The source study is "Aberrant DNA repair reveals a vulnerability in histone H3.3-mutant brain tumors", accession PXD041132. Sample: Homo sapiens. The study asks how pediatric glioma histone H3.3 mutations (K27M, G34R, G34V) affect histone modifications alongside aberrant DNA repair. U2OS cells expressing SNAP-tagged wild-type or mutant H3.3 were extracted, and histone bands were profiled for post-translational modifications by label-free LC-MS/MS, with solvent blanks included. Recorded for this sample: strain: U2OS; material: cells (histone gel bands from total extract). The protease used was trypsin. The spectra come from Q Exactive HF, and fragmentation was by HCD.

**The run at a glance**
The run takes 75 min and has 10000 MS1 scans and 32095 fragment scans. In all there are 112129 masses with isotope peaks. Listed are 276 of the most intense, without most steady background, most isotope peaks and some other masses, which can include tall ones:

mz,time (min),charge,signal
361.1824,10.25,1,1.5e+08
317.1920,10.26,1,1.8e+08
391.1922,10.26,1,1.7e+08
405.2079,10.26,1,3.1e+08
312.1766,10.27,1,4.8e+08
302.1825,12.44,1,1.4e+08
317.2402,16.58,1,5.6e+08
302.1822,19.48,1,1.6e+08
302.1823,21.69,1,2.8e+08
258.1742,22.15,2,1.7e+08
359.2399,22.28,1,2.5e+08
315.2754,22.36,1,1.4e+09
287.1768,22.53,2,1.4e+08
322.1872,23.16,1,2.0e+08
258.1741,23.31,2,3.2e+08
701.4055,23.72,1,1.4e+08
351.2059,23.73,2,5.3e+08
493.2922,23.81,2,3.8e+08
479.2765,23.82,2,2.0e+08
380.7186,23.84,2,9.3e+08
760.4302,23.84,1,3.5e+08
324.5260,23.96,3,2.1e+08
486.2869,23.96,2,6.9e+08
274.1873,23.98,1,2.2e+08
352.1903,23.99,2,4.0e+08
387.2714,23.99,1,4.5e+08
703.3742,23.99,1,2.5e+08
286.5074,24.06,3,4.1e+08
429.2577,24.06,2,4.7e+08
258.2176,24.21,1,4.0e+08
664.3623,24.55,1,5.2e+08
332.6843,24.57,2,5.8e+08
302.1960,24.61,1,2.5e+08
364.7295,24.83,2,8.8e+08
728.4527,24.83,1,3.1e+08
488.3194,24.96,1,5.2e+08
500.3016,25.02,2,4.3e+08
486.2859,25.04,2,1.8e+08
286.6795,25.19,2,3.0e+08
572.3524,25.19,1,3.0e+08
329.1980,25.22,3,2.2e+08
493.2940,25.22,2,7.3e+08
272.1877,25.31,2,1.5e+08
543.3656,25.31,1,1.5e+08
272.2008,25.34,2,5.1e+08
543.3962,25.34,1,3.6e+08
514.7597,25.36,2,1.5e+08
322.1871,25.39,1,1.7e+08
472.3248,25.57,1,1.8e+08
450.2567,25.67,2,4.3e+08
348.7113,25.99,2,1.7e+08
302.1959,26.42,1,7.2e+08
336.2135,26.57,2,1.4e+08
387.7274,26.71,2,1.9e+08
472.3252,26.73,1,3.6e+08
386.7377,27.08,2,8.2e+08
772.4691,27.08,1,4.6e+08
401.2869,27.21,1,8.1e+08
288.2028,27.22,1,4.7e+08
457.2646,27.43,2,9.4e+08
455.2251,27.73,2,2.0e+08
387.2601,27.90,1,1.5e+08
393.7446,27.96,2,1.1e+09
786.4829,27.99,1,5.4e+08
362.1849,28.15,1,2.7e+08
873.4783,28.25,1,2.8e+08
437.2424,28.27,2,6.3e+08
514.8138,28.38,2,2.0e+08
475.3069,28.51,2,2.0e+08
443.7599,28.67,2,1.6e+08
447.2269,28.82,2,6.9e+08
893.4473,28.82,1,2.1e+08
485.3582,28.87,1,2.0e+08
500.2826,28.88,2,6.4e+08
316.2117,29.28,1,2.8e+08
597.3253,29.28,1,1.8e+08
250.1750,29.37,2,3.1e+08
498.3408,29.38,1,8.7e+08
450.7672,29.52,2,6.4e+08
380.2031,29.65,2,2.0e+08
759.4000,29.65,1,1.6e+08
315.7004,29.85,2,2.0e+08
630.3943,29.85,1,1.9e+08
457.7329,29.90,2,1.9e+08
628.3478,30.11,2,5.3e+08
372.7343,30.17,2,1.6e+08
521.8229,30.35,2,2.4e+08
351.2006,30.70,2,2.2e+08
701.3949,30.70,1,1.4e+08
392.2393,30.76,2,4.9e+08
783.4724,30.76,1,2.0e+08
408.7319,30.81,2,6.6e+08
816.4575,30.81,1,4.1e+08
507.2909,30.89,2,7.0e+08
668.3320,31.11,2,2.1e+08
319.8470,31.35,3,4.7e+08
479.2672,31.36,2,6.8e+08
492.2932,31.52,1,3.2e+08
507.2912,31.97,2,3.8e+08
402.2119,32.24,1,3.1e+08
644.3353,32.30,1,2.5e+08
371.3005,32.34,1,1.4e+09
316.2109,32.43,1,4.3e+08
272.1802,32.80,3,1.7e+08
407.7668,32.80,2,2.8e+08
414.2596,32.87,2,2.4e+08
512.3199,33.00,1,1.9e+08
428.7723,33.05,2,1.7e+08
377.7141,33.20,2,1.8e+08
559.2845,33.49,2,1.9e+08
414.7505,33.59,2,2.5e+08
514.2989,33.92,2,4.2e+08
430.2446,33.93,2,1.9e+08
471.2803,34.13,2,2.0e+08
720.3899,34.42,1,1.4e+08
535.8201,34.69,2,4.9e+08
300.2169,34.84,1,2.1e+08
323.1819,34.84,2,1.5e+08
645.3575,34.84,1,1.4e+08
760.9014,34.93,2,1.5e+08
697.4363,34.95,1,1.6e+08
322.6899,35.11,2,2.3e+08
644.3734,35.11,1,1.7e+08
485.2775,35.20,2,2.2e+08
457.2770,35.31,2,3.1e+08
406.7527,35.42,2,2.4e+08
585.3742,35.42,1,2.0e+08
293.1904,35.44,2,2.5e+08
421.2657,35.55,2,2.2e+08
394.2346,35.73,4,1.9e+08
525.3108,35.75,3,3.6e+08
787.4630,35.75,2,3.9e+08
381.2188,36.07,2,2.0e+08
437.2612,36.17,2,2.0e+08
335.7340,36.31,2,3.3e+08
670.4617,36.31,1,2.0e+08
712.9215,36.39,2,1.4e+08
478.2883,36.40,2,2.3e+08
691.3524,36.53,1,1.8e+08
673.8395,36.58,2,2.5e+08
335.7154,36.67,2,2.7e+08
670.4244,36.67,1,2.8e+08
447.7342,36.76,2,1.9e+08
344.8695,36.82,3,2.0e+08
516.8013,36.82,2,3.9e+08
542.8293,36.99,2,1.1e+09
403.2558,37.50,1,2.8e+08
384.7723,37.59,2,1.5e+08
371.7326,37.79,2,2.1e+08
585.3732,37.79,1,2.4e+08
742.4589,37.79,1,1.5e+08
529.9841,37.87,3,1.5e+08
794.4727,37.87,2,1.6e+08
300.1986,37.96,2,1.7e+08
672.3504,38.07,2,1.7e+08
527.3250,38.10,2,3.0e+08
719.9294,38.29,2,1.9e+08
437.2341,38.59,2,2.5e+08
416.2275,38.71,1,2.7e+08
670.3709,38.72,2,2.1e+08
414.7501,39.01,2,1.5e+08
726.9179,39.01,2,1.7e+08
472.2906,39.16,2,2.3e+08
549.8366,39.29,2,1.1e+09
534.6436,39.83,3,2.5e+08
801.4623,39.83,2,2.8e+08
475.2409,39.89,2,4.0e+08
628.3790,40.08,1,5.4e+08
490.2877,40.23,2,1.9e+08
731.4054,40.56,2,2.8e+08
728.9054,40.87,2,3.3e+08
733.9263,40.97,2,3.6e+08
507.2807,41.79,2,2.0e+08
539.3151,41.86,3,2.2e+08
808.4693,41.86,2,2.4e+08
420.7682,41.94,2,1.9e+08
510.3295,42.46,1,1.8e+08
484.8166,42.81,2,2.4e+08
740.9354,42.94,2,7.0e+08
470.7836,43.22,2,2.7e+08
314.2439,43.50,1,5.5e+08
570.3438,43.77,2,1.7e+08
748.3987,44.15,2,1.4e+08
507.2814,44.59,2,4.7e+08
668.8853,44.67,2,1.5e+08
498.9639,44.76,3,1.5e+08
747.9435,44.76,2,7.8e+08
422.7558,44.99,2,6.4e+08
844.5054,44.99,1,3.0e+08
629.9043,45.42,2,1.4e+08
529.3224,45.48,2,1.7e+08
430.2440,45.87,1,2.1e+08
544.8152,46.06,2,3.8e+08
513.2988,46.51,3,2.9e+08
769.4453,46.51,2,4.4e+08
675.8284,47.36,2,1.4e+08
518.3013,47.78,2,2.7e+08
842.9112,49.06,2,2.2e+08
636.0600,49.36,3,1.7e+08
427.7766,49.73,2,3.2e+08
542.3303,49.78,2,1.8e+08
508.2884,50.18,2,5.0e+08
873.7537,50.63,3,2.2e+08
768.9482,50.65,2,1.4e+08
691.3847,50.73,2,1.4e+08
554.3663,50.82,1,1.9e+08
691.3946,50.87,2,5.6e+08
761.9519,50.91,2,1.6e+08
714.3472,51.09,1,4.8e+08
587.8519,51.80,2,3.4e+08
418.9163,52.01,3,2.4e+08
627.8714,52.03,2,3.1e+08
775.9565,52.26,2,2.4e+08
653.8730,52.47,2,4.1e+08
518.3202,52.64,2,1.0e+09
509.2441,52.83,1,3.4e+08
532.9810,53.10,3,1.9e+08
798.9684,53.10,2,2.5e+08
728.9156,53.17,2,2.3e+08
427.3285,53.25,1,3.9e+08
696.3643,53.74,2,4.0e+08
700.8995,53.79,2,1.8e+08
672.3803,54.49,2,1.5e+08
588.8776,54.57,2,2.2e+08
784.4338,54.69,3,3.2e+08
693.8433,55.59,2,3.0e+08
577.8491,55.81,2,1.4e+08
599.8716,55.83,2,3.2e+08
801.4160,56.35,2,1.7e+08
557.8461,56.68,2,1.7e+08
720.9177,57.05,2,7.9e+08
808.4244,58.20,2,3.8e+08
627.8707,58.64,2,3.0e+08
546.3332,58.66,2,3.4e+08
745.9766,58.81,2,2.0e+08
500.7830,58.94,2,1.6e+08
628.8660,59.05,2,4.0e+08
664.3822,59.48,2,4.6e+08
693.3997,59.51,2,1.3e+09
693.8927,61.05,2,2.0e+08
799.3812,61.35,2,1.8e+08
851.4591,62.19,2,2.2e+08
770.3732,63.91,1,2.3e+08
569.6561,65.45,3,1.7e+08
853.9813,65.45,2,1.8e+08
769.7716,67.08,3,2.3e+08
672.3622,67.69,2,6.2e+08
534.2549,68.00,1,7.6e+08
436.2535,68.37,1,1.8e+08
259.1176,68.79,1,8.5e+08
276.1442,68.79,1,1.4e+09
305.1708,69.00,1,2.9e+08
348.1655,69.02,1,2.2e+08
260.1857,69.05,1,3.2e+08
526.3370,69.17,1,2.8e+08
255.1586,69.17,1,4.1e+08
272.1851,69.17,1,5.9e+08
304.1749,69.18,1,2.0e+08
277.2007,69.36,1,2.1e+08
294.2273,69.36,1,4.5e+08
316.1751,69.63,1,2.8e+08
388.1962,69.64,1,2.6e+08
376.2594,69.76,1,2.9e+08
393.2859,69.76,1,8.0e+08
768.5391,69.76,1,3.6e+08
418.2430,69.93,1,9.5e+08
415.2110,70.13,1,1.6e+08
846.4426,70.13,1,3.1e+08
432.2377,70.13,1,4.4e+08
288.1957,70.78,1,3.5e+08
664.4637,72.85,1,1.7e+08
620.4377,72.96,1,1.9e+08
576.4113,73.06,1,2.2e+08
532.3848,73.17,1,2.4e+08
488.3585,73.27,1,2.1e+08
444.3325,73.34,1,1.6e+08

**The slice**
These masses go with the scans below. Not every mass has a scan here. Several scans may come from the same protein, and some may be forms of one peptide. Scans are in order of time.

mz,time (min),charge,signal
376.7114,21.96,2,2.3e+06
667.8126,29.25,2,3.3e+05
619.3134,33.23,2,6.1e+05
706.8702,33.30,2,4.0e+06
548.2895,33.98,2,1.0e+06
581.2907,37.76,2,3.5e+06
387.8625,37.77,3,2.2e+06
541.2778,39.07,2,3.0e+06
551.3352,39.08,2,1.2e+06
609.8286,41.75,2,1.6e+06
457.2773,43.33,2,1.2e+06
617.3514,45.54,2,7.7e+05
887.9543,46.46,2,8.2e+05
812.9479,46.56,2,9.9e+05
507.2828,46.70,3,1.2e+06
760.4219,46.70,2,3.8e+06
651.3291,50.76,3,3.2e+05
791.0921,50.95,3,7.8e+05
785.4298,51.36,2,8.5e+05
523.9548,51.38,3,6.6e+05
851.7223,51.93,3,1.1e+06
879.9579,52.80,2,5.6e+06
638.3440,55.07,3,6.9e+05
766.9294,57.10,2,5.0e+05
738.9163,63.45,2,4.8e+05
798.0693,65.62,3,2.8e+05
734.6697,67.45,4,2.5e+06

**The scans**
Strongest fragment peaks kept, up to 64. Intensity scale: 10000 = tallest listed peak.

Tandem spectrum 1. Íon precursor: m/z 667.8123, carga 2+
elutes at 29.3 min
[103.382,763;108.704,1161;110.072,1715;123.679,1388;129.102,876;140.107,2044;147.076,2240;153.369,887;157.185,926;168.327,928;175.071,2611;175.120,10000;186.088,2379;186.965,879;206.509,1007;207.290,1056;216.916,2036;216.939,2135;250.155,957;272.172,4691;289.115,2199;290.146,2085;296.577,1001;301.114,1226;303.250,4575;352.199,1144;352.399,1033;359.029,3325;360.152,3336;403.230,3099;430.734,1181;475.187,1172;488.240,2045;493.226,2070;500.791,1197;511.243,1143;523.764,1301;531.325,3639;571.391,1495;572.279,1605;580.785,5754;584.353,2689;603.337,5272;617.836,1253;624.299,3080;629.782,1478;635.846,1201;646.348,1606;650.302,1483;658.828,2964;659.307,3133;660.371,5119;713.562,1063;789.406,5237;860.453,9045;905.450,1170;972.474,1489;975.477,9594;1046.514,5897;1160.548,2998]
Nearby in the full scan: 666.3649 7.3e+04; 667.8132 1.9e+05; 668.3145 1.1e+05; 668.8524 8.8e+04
Labelled peaks: y1 175.12; y2 290.15; y3 403.23; y4 531.33; y5 660.37; y6 789.41; y7 860.45; y7^2 430.73; y8 975.48; y8^2 488.24; y9 1046.51; y9^2 523.76; y10 1160.55; y10^2 580.79; y11^2 624.30; b2 175.07; b3 289.12; b4 360.15; b5 475.19; a2 147.08; precursor-NH3^2 659.31; int. NA 186.09; int. NAD 301.11
Top hit: SSNADAEEKLDR [99%]
Source protein: Polyglutamine-binding protein 1 (PQBP1, O60828)

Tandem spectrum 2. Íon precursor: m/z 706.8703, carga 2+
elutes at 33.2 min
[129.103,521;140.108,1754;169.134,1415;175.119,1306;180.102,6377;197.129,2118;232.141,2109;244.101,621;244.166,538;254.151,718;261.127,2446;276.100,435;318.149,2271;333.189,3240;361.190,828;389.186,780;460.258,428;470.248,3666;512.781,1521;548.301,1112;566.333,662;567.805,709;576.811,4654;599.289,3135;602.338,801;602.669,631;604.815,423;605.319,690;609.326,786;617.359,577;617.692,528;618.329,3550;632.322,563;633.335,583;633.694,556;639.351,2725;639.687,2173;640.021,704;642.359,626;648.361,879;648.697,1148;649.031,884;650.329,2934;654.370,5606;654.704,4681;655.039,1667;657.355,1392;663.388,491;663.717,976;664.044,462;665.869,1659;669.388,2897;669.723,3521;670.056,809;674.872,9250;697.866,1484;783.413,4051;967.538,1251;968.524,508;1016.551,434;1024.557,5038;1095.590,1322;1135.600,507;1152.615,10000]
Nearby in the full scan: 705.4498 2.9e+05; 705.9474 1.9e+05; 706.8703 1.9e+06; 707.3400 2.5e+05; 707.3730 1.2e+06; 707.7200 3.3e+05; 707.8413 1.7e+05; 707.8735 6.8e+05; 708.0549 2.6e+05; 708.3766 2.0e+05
Labelled peaks: y1 175.12; y2 232.14; y3 333.19; y4 470.25; y5 599.29; y6 783.41; y7 967.54; y8 1024.56; y8^2 512.78; y9 1095.59; y9^2 548.30; y10 1152.62; y10^2 576.81; y11^2 650.33; b2 261.13; b3 318.15; b4 389.19; y10-H2O^2 567.81; y11-CH4SO^2 618.33; b2-CH4SO 197.13; b3-CH4SO 254.15; b6-CH4SO 566.33; b9-CH4SO 1016.55; a4 361.19; precursor-CH4SO^2 674.87; precursor-H2O^2 697.87; int. M(+15.99)GA 276.10
Top hit: LM(+15.99)GAGK(+56.03)K(+56.03)EHTGR [90%]
Source protein: Small acidic protein (SMAP, O00193)

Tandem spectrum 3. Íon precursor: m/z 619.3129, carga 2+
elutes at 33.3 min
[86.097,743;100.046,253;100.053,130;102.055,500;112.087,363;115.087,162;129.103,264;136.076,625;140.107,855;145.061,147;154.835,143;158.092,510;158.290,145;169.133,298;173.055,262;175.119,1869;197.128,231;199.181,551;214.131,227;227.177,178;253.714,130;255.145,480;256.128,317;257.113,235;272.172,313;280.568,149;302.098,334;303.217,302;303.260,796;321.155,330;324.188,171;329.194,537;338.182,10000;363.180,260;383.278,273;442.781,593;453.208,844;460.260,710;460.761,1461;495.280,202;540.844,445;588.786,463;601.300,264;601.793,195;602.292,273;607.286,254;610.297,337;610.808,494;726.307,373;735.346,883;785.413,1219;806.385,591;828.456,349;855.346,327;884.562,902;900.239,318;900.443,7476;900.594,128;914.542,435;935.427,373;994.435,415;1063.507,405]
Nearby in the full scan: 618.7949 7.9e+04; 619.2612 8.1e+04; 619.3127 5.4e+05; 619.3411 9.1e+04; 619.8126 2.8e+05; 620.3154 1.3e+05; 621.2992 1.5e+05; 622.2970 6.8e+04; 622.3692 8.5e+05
Labelled peaks: y1 175.12; y2 338.18; y3 453.21; y6 726.31; y7 855.35; b2 227.18; b3 383.28; b7 785.41; b8 900.44; b9 1063.51; y1-NH3 158.09; y2-NH3 321.16; y8-NH3 994.44; a2 199.18; precursor-NH3^2 610.81; imm(L/I) 86.10; imm(E) 102.06; imm(R-NH3) 112.09; imm(Y) 136.08
Top hit: LIRETGDDYR [99%]
Source protein: m7GpppX diphosphatase (DCPS, Q96C86)
Further peaks fit a co-eluting peptide: DGEEAGAYDGPR/2 at m/z 618.76, with b2 173.06; y2 272.17; b3 302.10; y3 329.19; y5 607.29; y7 735.35; y8 806.39; y9 935.43

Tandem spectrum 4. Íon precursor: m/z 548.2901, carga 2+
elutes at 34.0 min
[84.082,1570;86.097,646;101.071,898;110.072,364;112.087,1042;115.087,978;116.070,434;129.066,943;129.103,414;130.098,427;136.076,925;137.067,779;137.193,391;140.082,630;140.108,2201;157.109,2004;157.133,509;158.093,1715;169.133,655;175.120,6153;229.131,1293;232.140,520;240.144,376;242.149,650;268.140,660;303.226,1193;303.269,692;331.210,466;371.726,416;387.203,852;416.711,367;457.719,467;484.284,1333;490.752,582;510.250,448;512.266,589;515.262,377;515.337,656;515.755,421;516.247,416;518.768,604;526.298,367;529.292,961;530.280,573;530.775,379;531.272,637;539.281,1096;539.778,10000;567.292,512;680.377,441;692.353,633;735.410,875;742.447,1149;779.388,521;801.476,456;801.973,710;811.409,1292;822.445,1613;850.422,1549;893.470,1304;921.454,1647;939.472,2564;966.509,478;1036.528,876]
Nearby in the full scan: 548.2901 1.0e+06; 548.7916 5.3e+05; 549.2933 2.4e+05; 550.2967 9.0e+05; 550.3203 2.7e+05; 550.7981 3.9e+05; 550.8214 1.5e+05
Labelled peaks: y1 175.12; y5 567.29; y6 680.38; y7 811.41; y8 939.47; b4 529.29; b5 692.35; b6 779.39; b7 850.42; b8 921.45; y1-H2O 157.11; y1-NH3 158.09; y2-NH3 229.13; y4-NH3 387.20; b2-NH3 268.14; b4-NH3 512.27; b7-H2O^2 416.71; a8 893.47; precursor-H2O^2 539.28; precursor-NH3^2 539.78; imm(L/I) 86.10; imm(Q) 101.07; imm(R-NH3) 112.09; imm(Y) 136.08
Top hit: RQMIYSAAR [99%]
Source protein: Protein PRRC1 (PRRC1, Q96M27)

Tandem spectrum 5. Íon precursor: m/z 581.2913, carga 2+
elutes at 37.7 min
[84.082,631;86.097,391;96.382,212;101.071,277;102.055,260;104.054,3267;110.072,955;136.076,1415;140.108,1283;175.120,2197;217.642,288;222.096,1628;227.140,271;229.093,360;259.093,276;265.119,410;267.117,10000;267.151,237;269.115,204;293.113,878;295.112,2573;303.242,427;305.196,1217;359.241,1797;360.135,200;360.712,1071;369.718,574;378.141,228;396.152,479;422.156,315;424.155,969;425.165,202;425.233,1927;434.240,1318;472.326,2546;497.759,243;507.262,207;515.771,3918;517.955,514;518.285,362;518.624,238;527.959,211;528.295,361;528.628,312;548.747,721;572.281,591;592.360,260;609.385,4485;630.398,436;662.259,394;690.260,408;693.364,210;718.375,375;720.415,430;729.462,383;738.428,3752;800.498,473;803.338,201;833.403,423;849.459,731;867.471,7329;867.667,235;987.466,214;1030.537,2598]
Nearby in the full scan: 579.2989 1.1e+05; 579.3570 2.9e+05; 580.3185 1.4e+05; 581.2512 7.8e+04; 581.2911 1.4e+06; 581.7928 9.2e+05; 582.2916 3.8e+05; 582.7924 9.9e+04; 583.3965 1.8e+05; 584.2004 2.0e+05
Labelled peaks: y1 175.12; y2 359.24; y3 472.33; y4 609.39; y4^2 305.20; y5 738.43; y5^2 369.72; y6 867.47; y6^2 434.24; y7 1030.54; y7^2 515.77; b2 295.11; b3 424.16; b5 690.26; b6 803.34; b7 987.47; y4-NH3 592.36; y5-H2O 720.42; y5-H2O^2 360.71; y6-H2O 849.46; y6-H2O^2 425.23; y7-NH3^2 507.26; a2 267.12; a5 662.26; precursor-H2O^2 572.28; int. EE 259.09; int. YE-CO 265.12; int. YE 293.11; int. EEH-H2O 378.14; int. EEH 396.15; int. YEE 422.16; imm(L/I) 86.10; imm(E) 102.06; imm(M) 104.05; imm(H) 110.07; imm(Y) 136.08
Top hit: MYEEHLK(+56.03)R [90%]
Source protein: Enhancer of rudimentary homolog (ERH, P84090)

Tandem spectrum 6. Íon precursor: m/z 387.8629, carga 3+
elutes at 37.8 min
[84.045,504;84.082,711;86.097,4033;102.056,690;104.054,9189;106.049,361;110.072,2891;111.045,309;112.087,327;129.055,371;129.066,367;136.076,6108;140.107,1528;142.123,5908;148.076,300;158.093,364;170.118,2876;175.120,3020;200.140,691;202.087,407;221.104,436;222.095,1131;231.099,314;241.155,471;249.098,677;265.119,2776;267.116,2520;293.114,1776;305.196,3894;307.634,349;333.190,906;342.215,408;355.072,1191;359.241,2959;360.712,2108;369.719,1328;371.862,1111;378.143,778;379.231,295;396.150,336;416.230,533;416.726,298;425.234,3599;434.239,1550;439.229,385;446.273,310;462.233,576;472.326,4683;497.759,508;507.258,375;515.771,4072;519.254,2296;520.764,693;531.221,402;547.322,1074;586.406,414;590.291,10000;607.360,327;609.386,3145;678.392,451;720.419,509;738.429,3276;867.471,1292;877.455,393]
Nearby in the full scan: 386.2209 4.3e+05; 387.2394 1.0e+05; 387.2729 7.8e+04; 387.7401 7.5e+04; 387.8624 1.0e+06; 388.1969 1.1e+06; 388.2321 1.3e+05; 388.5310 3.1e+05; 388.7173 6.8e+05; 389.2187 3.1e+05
The same neutral mass as scan 5, in a different charge state and at about the same time. Recurring here: that scan's y3, y4, y4^2, y5, y5^2, y6, y6^2 and y7^2.
Labelled peaks: y1 175.12; y2 359.24; y3 472.33; y4 609.39; y4^2 305.20; y5 738.43; y5^2 369.72; y6 867.47; y6^2 434.24; y7^2 515.77; y1-NH3 158.09; y2-NH3 342.22; y5-H2O 720.42; y5-H2O^2 360.71; y6-H2O^2 425.23; y7-NH3^2 507.26; a2 267.12; int. YE-CO 265.12; int. YE 293.11; int. EEH-H2O 378.14; int. EEH 396.15; imm(E-H2O) 84.05; imm(L/I) 86.10; imm(E) 102.06; imm(M) 104.05; imm(H) 110.07; imm(R-NH3) 112.09; imm(Y) 136.08
Top hit: MYEEHLK(+56.03)R [90%]
Source protein: Enhancer of rudimentary homolog (ERH, P84090)

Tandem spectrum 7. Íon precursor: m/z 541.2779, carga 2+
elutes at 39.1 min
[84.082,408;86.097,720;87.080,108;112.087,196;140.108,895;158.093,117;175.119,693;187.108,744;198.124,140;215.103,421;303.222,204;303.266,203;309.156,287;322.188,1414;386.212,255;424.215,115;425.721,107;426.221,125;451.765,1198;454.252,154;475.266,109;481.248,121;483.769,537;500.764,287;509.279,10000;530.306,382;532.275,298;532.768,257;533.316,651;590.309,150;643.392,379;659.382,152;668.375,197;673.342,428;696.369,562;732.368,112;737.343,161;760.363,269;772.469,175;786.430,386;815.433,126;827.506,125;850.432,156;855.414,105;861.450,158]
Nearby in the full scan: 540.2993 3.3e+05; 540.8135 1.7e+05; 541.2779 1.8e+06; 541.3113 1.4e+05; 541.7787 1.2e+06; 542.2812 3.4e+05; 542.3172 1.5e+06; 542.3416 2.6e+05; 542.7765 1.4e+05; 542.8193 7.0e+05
Labelled peaks: y1 175.12; y2 322.19; y7^2 483.77; b2 215.10; b6 760.36; y1-NH3 158.09; y4-NH3 590.31; y5-NH3 737.34; y6-NH3 850.43; y6-NH3^2 425.72; y7-CH4SO^2 451.77; b6-CH4SO 696.37; a2 187.11; a6 732.37; precursor-CH4SO^2 509.28; precursor-H2O^2 532.28; precursor-NH3^2 532.77; imm(L/I) 86.10; imm(R-NH3) 112.09
Top hit: DVIM(+15.99)REFR [98%]
Source protein: Eukaryotic initiation factor 4A-I (EIF4A1, P60842) (or a close relative)

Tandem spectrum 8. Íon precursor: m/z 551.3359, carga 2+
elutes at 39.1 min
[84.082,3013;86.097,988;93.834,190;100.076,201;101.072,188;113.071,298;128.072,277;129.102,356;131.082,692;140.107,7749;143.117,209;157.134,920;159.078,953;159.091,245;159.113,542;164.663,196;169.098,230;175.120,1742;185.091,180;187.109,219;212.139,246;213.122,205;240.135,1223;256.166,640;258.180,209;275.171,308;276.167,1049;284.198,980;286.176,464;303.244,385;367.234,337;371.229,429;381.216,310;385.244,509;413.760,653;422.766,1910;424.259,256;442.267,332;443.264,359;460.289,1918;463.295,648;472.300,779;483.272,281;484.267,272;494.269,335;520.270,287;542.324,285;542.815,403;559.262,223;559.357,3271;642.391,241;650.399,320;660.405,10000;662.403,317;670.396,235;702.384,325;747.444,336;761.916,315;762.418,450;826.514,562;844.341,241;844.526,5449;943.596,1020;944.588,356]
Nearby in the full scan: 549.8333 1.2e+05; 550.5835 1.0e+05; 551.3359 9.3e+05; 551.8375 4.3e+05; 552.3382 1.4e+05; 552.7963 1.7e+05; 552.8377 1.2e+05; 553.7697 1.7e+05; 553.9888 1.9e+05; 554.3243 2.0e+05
Labelled peaks: y1 175.12; y2 276.17; y3 460.29; y4 559.36; y5 660.41; y6 844.53; y6^2 422.77; y7 943.60; y7^2 472.30; b2 159.08; b4 442.27; b7^2 413.76; y3-NH3 443.26; y7-H2O^2 463.30; b3-H2O 240.14; b4-H2O 424.26; b4-NH3^2 213.12; a2 131.08; int. SV-CO 159.11; int. SV-H2O 169.10; int. SV 187.11; int. K(+56.03)T-CO 258.18; int. VK(+56.03) 284.20; int. K(+56.03)T 286.18; int. VK(+56.03)T-H2O 367.23; int. SVK(+56.03) 371.23; int. VK(+56.03)T 385.24
Top hit: ASVK(+56.03)TVK(+56.03)TR [90%]
Source protein: Syntaxin-18 (STX18, Q9P2W9)

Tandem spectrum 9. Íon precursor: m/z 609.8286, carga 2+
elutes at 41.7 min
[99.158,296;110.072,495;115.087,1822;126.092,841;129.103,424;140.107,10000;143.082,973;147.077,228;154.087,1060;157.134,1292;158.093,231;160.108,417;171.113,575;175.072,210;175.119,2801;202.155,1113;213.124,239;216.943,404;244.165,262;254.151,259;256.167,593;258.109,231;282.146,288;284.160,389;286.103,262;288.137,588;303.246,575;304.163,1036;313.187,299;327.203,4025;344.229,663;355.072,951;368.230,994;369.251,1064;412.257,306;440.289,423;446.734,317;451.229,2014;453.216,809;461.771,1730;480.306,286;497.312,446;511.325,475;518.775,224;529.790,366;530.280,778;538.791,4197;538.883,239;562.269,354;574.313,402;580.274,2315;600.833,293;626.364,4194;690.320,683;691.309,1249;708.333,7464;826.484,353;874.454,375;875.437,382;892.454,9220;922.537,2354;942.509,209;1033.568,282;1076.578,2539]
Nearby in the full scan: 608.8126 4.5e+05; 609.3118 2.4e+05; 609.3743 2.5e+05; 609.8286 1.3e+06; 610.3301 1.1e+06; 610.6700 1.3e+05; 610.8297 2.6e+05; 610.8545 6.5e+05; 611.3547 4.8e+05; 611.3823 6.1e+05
Labelled peaks: y1 175.12; y2 304.16; y3 451.23; y4 580.27; y5 708.33; y6 892.45; y6^2 446.73; y7 1076.58; y7^2 538.79; y8^2 574.31; b2 143.08; b3 327.20; b4 511.33; b4^2 256.17; y1-NH3 158.09; y5-H2O 690.32; y5-NH3 691.31; y7-H2O^2 529.79; y7-NH3^2 530.28; a2 115.09; int. QE 258.11; int. K(+56.03)Q 313.19; int. K(+56.03)K(+56.03) 369.25; int. AK(+56.03)K(+56.03) 440.29; int. K(+56.03)K(+56.03)Q 497.31
Top hit: AAK(+56.03)K(+56.03)QEFER [90%]
Source protein: Thyroid transcription factor 1-associated protein 26 (CCDC59, Q9P031)

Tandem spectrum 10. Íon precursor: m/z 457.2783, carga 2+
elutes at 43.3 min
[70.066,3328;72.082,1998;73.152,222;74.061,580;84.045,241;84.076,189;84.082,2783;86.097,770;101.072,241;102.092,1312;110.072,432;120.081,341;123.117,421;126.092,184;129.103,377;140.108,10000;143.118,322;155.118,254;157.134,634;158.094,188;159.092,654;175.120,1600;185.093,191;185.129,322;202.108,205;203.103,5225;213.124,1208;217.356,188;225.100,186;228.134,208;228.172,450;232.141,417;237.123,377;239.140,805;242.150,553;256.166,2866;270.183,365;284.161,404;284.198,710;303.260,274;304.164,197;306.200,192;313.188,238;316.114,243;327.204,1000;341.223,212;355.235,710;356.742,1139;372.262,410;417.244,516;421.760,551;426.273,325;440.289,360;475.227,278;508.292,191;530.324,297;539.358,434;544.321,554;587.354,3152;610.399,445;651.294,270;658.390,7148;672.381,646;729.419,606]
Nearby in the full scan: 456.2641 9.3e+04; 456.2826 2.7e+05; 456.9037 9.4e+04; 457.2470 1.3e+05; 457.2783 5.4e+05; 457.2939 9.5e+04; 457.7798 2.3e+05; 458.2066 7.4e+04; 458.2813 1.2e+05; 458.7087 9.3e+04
Labelled peaks: y1 175.12; y2 304.16; y3 417.24; y5 587.35; y6 658.39; y7^2 421.76; b2 256.17; b3 327.20; b6 610.40; y1-NH3 158.09; b2-NH3 239.14; a2 228.17; int. AGL 242.15; int. GLL 284.20; int. K(+56.03)AG 313.19; int. AGLL 355.24; int. K(+56.03)AGL 426.27; imm(E-H2O) 84.05; imm(L/I) 86.10
Top hit: AK(+56.03)AGLLER [90%]
Source protein: Vigilin (HDLBP, Q00341)

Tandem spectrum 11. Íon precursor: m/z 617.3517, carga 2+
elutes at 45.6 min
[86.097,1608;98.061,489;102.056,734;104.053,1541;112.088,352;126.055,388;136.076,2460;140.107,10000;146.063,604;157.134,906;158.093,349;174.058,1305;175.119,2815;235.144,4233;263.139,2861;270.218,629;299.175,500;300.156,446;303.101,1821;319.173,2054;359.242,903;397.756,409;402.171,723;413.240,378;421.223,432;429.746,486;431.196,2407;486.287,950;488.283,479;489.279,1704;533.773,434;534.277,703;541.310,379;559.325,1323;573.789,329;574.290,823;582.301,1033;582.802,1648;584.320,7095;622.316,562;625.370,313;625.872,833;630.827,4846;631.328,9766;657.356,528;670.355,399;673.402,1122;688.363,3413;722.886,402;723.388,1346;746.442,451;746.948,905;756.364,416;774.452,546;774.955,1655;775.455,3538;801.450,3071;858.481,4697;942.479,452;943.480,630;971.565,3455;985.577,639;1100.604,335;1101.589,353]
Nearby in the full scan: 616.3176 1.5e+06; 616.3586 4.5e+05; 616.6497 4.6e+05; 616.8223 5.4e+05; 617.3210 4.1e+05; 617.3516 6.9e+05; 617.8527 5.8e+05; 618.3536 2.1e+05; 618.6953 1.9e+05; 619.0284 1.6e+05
Labelled peaks: y1 175.12; y5 489.28; y6 673.40; y8 858.48; y8^2 429.75; y9 971.57; y9^2 486.29; b2 263.14; y1-NH3 158.09; a2 235.14; int. IGQ 299.18; imm(L/I) 86.10; imm(R-NH3) 112.09; imm(Y) 136.08
Top hit: YVIGQK(+56.03)GSGIR [85%]; alternatively other [15%]
Source protein: Vigilin (HDLBP, Q00341)

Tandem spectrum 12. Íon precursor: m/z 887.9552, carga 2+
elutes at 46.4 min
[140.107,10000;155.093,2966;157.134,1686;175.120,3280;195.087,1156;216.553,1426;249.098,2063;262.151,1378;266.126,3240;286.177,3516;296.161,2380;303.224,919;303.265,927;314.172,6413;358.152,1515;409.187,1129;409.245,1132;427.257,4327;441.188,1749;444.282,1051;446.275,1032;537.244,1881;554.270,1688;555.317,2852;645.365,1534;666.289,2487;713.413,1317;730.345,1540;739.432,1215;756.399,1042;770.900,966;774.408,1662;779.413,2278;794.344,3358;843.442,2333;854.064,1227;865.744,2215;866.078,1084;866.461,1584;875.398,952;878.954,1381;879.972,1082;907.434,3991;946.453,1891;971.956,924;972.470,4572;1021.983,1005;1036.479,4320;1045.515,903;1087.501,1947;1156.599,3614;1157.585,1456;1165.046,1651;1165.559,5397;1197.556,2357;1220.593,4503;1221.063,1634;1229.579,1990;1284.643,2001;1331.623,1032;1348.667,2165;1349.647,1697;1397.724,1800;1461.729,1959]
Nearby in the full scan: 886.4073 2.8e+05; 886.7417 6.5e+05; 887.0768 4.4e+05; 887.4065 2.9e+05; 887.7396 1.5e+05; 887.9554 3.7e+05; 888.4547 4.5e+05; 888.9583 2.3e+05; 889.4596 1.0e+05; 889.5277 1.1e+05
Labelled peaks: y1 175.12; y2 262.15; y3 409.19; y4 537.24; y5 666.29; y6 794.34; y7 907.43; y8 1036.48; y9 1220.59; y10 1348.67; y11 1461.73; b2 314.17; b3 427.26; b4 555.32; b5 739.43; y6-CH4SO 730.35; y9-CH4SO 1156.60; y10-NH3 1331.62; b2-H2O 296.16; b3-H2O 409.25; a1 157.13; a2 286.18; precursor-H2O^2 878.95
Top hit: K(+56.03)ELQK(+56.03)ELQEQM(+15.99)SR [80%]; alternatively (+56.03)-KELQK(+56.03)ELQEQM(+15.99)SR [10%]
Source protein: eIF5-mimic protein 2 (BZW1, Q7L1Q6)

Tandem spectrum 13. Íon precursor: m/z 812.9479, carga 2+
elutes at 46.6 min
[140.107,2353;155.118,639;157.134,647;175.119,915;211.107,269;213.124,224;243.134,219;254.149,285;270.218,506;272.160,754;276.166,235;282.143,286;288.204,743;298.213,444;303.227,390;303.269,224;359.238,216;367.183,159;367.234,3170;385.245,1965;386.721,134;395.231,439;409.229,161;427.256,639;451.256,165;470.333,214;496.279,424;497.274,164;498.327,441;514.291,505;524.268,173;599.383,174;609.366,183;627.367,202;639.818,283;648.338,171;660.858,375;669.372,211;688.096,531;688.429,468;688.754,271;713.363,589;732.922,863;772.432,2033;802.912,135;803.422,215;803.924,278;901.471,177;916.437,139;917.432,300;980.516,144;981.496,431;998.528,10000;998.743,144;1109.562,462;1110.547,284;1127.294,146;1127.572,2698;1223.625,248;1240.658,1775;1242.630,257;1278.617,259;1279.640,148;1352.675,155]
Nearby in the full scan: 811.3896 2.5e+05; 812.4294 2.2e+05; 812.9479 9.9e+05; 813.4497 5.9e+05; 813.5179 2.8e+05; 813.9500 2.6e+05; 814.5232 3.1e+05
Labelled peaks: y1 175.12; y2 276.17; y6 772.43; y6^2 386.72; y7 901.47; y8 998.53; y9 1127.57; y10 1240.66; b3 385.25; b4 498.33; b5 627.37; y8-H2O 980.52; y8-NH3 981.50; y9-H2O 1109.56; y9-NH3 1110.55; y10-NH3 1223.63; b3-H2O 367.23; b5-H2O 609.37; b9-NH3^2 524.27; a4 470.33; int. LE 243.13; int. SK(+56.03)-H2O 254.15; int. K(+56.03)L-CO 270.22; int. SK(+56.03) 272.16; int. K(+56.03)L 298.21; int. K(+56.03)LE 427.26; int. PNTK(+56.03) 497.27; int. SK(+56.03)LE 514.29
Top hit: LSK(+56.03)LEPEPNTK(+56.03)TR [90%]
Source protein: Syntaxin-18 (STX18, Q9P2W9)

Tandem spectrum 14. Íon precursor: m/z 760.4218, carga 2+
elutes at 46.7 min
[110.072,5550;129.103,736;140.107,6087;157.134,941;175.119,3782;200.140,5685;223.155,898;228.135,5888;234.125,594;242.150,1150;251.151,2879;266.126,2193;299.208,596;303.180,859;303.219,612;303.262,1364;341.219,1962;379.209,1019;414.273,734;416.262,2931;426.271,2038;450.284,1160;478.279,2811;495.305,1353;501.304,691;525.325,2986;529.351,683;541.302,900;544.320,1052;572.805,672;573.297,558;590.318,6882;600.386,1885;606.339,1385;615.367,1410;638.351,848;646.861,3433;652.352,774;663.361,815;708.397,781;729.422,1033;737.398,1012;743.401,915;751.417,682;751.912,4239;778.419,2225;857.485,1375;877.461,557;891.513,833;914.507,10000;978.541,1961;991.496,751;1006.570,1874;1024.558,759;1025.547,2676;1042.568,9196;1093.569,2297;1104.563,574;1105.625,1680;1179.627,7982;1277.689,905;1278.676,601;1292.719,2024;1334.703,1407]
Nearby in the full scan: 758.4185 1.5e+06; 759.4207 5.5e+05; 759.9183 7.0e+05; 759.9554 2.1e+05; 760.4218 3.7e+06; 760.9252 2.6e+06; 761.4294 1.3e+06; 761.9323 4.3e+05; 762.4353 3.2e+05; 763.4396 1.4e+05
Labelled peaks: y1 175.12; y2 303.18; y3 416.26; y4 529.35; y5 600.39; y6 729.42; y7 857.49; y8 914.51; y9 1042.57; y10 1179.63; y10^2 590.32; y11 1292.72; y11^2 646.86; b2 228.14; b3 341.22; b4 478.28; b5 606.34; b6 663.36; b9 991.50; y9-H2O 1024.56; y9-NH3 1025.55; y11-NH3^2 638.35; a2 200.14; a4 450.28; precursor-H2O^2 751.42; precursor-NH3^2 751.91; int. LH-CO 223.16; int. LQ 242.15; int. LH 251.15; int. HQ 266.13; int. LHQ 379.21; int. AILQ 426.27; imm(H) 110.07
Top hit: NILHQGQEAILQR [99%]
Source protein: m7GpppX diphosphatase (DCPS, Q96C86)

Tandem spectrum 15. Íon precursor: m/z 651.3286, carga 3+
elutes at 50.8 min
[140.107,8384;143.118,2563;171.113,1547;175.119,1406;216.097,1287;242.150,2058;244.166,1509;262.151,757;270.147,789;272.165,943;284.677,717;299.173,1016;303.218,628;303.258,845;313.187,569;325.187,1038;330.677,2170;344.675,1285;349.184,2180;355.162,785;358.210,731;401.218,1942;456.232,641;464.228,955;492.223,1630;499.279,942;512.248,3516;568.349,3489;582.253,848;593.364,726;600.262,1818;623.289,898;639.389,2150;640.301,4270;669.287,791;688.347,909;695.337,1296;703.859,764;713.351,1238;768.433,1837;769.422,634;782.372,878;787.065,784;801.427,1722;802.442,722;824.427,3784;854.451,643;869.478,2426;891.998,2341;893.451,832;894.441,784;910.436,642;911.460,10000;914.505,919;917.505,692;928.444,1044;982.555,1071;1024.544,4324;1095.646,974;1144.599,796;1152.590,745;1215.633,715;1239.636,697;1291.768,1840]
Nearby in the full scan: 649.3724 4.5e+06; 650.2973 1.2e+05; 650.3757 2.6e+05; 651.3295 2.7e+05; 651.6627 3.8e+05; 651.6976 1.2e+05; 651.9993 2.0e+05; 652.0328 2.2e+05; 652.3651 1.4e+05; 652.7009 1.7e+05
Labelled peaks: y1 175.12; y2 262.15; y3 349.18; y4 512.25; y5 640.30; y6 824.43; y7 911.46; y7^2 456.23; y8 1024.54; y10 1239.64; b2 242.15; b3 299.17; b6 600.26; b7 713.35; b9 928.44; y7-H2O 893.45; y7-NH3 894.44; b6-H2O 582.25; b7-H2O 695.34; b8-H2O 782.37; b9-H2O 910.44; int. SQ 216.10; int. K(+56.03)Q 313.19
Top hit: GK(+56.03)GEGDLSQLSK(+56.03)QYSSR [90%]
Source protein: Spliceosome-associated protein CWC15 homolog (CWC15, Q9P013)

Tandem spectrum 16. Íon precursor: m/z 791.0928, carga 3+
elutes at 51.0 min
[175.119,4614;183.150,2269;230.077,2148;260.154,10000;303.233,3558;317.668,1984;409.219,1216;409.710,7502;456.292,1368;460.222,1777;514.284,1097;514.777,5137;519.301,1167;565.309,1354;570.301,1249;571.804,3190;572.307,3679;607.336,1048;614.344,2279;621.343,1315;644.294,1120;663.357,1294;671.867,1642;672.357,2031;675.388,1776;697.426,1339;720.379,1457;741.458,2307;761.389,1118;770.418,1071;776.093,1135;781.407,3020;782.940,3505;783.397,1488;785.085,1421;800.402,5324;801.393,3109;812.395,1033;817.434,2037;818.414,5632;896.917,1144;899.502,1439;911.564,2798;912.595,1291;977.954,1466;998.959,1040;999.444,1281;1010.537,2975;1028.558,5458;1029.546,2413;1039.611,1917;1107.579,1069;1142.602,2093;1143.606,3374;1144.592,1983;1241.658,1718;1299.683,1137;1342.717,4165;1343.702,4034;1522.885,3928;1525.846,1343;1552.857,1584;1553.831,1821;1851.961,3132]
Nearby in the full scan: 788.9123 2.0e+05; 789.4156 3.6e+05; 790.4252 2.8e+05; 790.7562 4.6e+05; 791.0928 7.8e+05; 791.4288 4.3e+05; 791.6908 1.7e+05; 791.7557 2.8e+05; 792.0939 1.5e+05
Labelled peaks: no ion series assigned
Top hit: unassigned

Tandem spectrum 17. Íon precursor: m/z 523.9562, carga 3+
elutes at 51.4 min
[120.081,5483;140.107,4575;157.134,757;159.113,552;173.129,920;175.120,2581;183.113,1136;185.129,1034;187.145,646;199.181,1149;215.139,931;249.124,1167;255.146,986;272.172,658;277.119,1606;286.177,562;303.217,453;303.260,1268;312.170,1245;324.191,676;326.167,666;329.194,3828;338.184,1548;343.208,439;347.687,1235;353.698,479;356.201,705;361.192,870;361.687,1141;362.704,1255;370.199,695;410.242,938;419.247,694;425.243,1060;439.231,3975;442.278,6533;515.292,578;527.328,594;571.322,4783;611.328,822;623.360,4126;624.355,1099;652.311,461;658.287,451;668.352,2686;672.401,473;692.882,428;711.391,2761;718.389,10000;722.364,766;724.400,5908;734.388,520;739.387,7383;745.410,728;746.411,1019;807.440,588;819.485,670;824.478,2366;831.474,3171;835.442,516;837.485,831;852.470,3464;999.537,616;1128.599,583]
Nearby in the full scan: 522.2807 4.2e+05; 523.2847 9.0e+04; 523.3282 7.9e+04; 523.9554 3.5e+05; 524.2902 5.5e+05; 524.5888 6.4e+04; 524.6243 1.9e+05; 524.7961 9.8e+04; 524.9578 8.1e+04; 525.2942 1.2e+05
Labelled peaks: y1 175.12; y2 272.17; y3 329.19; y4 442.28; y5 571.32; y6 718.39; y7 831.47; b3 343.21; b6 611.33; b7 668.35; b8 739.39; b8^2 370.20; b9 852.47; b10 999.54; y2-NH3 255.15; y3-NH3 312.17; b7-NH3^2 326.17; b8-NH3 722.36; b8-H2O^2 361.19; b8-NH3^2 361.69; b9-NH3 835.44; a2 159.11; a8 711.39; a9 824.48; int. AI-CO 157.13; int. AI 185.13; int. FE-CO 249.12; int. FE 277.12; imm(F) 120.08
Top hit: SVRGPNGAIFELGPR [99%]
Source protein: Protoporphyrinogen oxidase (PPOX, P50336)

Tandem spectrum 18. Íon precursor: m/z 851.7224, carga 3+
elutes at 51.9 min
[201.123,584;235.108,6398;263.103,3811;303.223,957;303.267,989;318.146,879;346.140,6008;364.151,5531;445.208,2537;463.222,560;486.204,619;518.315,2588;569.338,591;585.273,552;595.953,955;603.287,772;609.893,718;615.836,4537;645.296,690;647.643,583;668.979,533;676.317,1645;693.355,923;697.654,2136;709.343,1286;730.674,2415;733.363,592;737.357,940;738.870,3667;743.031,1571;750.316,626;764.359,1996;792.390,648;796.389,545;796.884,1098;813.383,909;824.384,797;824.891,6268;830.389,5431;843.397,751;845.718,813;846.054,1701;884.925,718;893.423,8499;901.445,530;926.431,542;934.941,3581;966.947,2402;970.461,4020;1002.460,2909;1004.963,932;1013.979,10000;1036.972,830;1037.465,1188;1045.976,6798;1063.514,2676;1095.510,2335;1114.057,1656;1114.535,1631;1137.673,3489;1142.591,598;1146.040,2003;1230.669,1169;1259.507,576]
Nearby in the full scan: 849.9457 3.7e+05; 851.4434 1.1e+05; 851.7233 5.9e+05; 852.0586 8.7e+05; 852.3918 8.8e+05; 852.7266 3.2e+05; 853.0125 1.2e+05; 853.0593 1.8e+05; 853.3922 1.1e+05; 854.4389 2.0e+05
Labelled peaks: y4 518.32; y9 1230.67; y9^2 615.84; y11^2 738.87; y12^2 796.39; y13^2 824.89; y14^2 893.42; y15^2 966.95; y16^2 1002.46; y17^2 1045.98; y18^2 1095.51; y18^3 730.67; y19^2 1146.04; y19^3 764.36; y20^3 813.38; b2 263.10; b3 364.15; b4 463.22; y15-CH4SO^2 934.94; y16-CH4SO^2 970.46; y17-CH4SO^2 1013.98; y17-H2O^2 1036.97; y17-NH3^2 1037.47; y18-CH4SO^2 1063.51; b3-H2O 346.14; b4-H2O 445.21; b7-H2O 750.32; b12-CH4SO 1259.51; a2 235.11; precursor-CH4SO^3 830.39; precursor-H2O^3 845.72; precursor-NH3^3 846.05; int. TV 201.12
Top hit: DFTVSAM(+15.99)HGDMDQK(+56.03)ERDVIMR [90%]
Source protein: Eukaryotic initiation factor 4A-I (EIF4A1, P60842)

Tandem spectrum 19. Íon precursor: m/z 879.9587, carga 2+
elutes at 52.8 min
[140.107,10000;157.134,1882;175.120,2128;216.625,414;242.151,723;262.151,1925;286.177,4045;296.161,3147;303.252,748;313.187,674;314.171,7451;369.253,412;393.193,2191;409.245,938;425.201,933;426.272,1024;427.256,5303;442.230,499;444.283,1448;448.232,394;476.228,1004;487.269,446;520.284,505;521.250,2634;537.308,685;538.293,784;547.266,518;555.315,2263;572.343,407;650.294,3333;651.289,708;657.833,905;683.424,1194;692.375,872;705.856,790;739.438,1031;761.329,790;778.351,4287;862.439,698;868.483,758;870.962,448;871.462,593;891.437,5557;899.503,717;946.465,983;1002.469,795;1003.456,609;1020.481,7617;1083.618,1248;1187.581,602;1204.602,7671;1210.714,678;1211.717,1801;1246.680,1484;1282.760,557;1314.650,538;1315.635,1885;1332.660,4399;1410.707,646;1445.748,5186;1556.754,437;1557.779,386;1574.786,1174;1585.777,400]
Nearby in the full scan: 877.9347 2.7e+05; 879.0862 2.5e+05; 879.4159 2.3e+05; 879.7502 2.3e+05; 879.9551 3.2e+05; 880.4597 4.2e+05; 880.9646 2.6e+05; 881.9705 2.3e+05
Labelled peaks: y1 175.12; y2 262.15; y3 393.19; y4 521.25; y5 650.29; y6 778.35; y7 891.44; y8 1020.48; y9 1204.60; y10 1332.66; y11 1445.75; y12 1574.79; b2 314.17; b3 427.26; b4 555.32; b5 739.44; b6 868.48; y6-NH3 761.33; y8-H2O 1002.47; y8-NH3 1003.46; y9-NH3 1187.58; y10-H2O 1314.65; y10-NH3 1315.64; y10-H2O^2 657.83; b2-H2O 296.16; b3-H2O 409.25; b4-H2O 537.31; b4-NH3 538.29; a1 157.13; a2 286.18; int. LQ 242.15; int. QK(+56.03) 313.19; int. LQK(+56.03) 426.27; int. QK(+56.03)E 442.23
Top hit: K(+56.03)ELQK(+56.03)ELQEQMSR [65%]; alternatively (+56.03)-KELQK(+56.03)ELQEQMSR [25%]
Source protein: eIF5-mimic protein 2 (BZW1, Q7L1Q6)

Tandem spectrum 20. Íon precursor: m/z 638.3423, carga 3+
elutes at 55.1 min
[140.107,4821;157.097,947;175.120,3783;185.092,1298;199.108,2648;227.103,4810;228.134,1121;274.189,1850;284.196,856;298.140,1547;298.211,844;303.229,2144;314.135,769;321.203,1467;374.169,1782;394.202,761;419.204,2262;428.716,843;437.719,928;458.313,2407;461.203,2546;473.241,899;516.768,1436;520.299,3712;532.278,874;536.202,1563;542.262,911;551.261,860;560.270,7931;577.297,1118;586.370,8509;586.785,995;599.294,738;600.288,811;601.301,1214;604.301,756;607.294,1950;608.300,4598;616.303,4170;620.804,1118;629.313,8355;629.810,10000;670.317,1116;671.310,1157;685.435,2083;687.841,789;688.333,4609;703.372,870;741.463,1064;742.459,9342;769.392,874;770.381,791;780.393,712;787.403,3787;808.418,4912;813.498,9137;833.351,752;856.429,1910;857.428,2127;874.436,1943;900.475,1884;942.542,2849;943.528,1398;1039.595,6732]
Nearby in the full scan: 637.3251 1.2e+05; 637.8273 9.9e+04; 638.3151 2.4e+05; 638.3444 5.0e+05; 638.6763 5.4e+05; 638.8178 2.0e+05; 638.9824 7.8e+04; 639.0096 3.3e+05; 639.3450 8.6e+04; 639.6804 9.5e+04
Labelled peaks: y1 175.12; y2 274.19; y3 458.31; y4 586.37; y5 685.44; y6 742.46; y7 813.50; y8 942.54; y9 1039.60; y9^2 520.30; b2 185.09; b4 461.20; b5 560.27; b6 688.33; b7 787.40; b8 874.44; b5-H2O 542.26; b6-H2O 670.32; b6-NH3 671.31; b7-H2O 769.39; b7-NH3 770.38; b8-H2O 856.43; a2 157.10; a5 532.28; int. PE-CO 199.11; int. PE 227.10; int. VQ 228.13; int. K(+56.03)V 284.20; int. PEA 298.14; int. SPE 314.14; int. PFEV 473.24; int. PFEVQ 601.30
Top hit: SPFEVQVSPEAGVQK(+56.03)VR [90%]
Source protein: Filamin-C (FLNC, Q14315)

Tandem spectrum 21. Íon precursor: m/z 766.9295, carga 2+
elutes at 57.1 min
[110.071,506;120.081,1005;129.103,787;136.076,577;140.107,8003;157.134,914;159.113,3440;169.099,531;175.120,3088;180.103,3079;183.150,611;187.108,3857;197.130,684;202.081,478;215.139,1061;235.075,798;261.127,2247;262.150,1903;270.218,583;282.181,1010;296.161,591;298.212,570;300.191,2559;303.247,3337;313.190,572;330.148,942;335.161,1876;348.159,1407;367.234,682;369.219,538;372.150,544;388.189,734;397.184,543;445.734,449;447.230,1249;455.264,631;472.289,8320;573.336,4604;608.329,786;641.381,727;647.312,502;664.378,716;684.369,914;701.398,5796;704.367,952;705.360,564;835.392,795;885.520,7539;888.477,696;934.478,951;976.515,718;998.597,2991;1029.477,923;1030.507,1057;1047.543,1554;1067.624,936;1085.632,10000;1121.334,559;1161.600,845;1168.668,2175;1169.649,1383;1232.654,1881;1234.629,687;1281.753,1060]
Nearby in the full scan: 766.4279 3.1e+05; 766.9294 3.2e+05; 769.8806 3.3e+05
Labelled peaks: y1 175.12; y2 262.15; y4 472.29; y5 573.34; y6 701.40; y7 885.52; y8 998.60; y9 1085.63; y10 1232.65; b2 187.11; b3 300.19; b4 447.23; y4-NH3 455.26; y6-NH3 684.37; y9-H2O 1067.62; y10-CH4SO 1168.67; y10-NH3^2 608.33; y11-CH4SO 1281.75; y11-H2O^2 664.38; b2-H2O 169.10; b3-H2O 282.18; a2 159.11; int. M(+15.99)S 235.08; int. LM(+15.99) 261.13; int. LK(+56.03)-CO 270.22; int. LK(+56.03) 298.21; int. K(+56.03)Q 313.19; int. LM(+15.99)S-H2O 330.15; int. LM(+15.99)S 348.16
Top hit: SVLM(+15.99)SLK(+56.03)QTPLSR selected as M+1 [90%]
Source protein: Clathrin light chain B (CLTB, P09497)

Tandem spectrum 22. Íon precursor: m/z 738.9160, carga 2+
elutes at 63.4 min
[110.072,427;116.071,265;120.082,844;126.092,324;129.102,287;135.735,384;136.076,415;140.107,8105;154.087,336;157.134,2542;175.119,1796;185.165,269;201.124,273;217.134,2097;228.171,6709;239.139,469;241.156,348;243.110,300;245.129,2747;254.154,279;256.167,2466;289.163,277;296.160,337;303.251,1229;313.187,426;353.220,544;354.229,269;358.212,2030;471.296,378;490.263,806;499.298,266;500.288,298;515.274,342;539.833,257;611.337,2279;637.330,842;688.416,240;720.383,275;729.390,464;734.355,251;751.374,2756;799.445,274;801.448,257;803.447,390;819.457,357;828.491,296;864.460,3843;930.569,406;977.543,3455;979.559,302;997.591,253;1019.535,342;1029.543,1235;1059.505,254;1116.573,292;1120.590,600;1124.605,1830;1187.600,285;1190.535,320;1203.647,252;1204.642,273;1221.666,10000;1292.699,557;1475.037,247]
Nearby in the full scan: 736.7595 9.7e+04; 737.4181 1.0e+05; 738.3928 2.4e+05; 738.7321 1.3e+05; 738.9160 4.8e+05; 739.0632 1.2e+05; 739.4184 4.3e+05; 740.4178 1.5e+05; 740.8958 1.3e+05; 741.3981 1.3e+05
Labelled peaks: y1 175.12; y4 490.26; y5 637.33; y6 751.37; y7 864.46; y8 977.54; y9 1124.61; y10 1221.67; y10^2 611.34; y11 1292.70; b2 256.17; b3 353.22; b4 500.29; y6-NH3 734.36; y10-H2O 1203.65; y10-NH3 1204.64; b2-NH3 239.14; a1 157.13; a2 228.17; int. PF-CO 217.13; int. PF 245.13; int. PFL 358.21; int. PFLL 471.30; imm(F) 120.08
Top hit: K(+56.03)APFLLNFSVER [90%]
Source protein: Transcription termination factor 3, mitochondrial (MTERF3, Q96E29)

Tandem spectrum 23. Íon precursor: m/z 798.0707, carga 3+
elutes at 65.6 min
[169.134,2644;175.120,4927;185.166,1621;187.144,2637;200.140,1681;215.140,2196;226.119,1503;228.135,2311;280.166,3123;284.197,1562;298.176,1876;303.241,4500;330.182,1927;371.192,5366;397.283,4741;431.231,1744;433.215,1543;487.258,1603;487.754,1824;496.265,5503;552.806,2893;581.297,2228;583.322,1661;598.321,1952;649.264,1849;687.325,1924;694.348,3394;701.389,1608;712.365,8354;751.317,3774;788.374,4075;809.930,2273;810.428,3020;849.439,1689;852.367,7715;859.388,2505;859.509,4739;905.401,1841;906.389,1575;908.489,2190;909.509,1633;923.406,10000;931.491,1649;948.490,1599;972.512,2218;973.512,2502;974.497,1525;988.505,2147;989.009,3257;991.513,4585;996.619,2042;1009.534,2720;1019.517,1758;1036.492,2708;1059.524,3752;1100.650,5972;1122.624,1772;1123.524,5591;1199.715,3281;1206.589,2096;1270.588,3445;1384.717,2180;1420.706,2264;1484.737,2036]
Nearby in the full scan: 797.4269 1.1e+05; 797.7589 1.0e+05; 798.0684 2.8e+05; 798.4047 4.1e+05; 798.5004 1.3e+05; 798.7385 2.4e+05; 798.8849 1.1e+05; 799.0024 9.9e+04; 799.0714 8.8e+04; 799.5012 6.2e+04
Labelled peaks: y1 175.12; y5 751.32; y6 852.37; y7 923.41; y8 1036.49; y9 1123.52; y10 1270.59; y12 1484.74; b2 228.14; b5 598.32; b6 712.37; b8 908.49; b9 1009.53; b10 1122.62; y5-CH4SO 687.33; y6-CH4SO 788.37; y7-H2O 905.40; y7-NH3 906.39; y9-CH4SO 1059.52; y10-CH4SO 1206.59; b5-NH3 581.30; b6-H2O 694.35; b9-H2O 991.51; b9-H2O^2 496.27; b10-H2O^2 552.81; a2 200.14; int. TI-CO 187.14; int. TI 215.14; int. PVT-H2O 280.17; int. PVT 298.18; int. EGK(+56.03) 371.19
Top hit: QVEGK(+56.03)NPVTIFSLATNEM(+15.99)WR [85%]; alternatively other [15%]
Source protein: Single-stranded DNA-binding protein, mitochondrial (SSBP1, Q04837)

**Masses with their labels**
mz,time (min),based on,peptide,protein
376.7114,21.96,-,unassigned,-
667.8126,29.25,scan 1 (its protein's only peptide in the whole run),SSNADAEEKLDR,PQBP1 (rests on one peptide)
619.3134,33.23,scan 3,LIRETGDDYR,DCPS
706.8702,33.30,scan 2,LM(+15.99)GAGK(+56.03)K(+56.03)EHTGR,SMAP
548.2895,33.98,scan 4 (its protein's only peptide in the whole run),RQMIYSAAR,PRRC1 (rests on one peptide)
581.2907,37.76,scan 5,MYEEHLK(+56.03)R,ERH
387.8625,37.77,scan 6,MYEEHLK(+56.03)R,ERH
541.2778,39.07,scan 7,DVIM(+15.99)REFR,EIF4A1 (or a close relative)
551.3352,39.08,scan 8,ASVK(+56.03)TVK(+56.03)TR,STX18
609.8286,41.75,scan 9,AAK(+56.03)K(+56.03)QEFER,CCDC59
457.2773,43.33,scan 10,AK(+56.03)AGLLER,HDLBP
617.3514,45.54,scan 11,YVIGQK(+56.03)GSGIR,HDLBP
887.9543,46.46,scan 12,K(+56.03)ELQK(+56.03)ELQEQM(+15.99)SR (site uncertain),BZW1
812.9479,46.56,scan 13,LSK(+56.03)LEPEPNTK(+56.03)TR,STX18
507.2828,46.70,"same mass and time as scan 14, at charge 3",NILHQGQEAILQR,DCPS
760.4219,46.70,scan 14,NILHQGQEAILQR,DCPS
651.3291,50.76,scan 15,GK(+56.03)GEGDLSQLSK(+56.03)QYSSR,CWC15
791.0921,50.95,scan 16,unassigned,-
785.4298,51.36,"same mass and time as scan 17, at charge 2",SVRGPNGAIFELGPR,PPOX
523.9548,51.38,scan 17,SVRGPNGAIFELGPR,PPOX
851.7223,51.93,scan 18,DFTVSAM(+15.99)HGDMDQK(+56.03)ERDVIMR,EIF4A1
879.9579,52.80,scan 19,K(+56.03)ELQK(+56.03)ELQEQMSR (site uncertain),BZW1
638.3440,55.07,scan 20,SPFEVQVSPEAGVQK(+56.03)VR,FLNC
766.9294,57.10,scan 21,SVLM(+15.99)SLK(+56.03)QTPLSR selected as M+1,CLTB
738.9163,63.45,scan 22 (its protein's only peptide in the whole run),K(+56.03)APFLLNFSVER,MTERF3 (rests on one peptide)
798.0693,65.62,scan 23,QVEGK(+56.03)NPVTIFSLATNEM(+15.99)WR,SSBP1
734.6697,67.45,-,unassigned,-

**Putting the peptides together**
- Scans 3 and 14: 2 peptides of m7GpppX diphosphatase (DCPS, Q96C86). These scans cover residues 150-159 and 243-255 of its 337 residues.
- Scans 7 and 18: 2 peptides of Eukaryotic initiation factor 4A-I (EIF4A1, P60842). These scans cover residues 296-319 of its 406 residues. 1 of the peptides could also come from a close relative.
- Scans 8 and 13: 2 peptides of Syntaxin-18 (STX18, Q9P2W9). These scans cover residues 11-19 and 166-178 of its 335 residues.
- Scans 10 and 11: 2 peptides of Vigilin (HDLBP, Q00341). These scans cover residues 986-996 and 1030-1037 of its 1268 residues.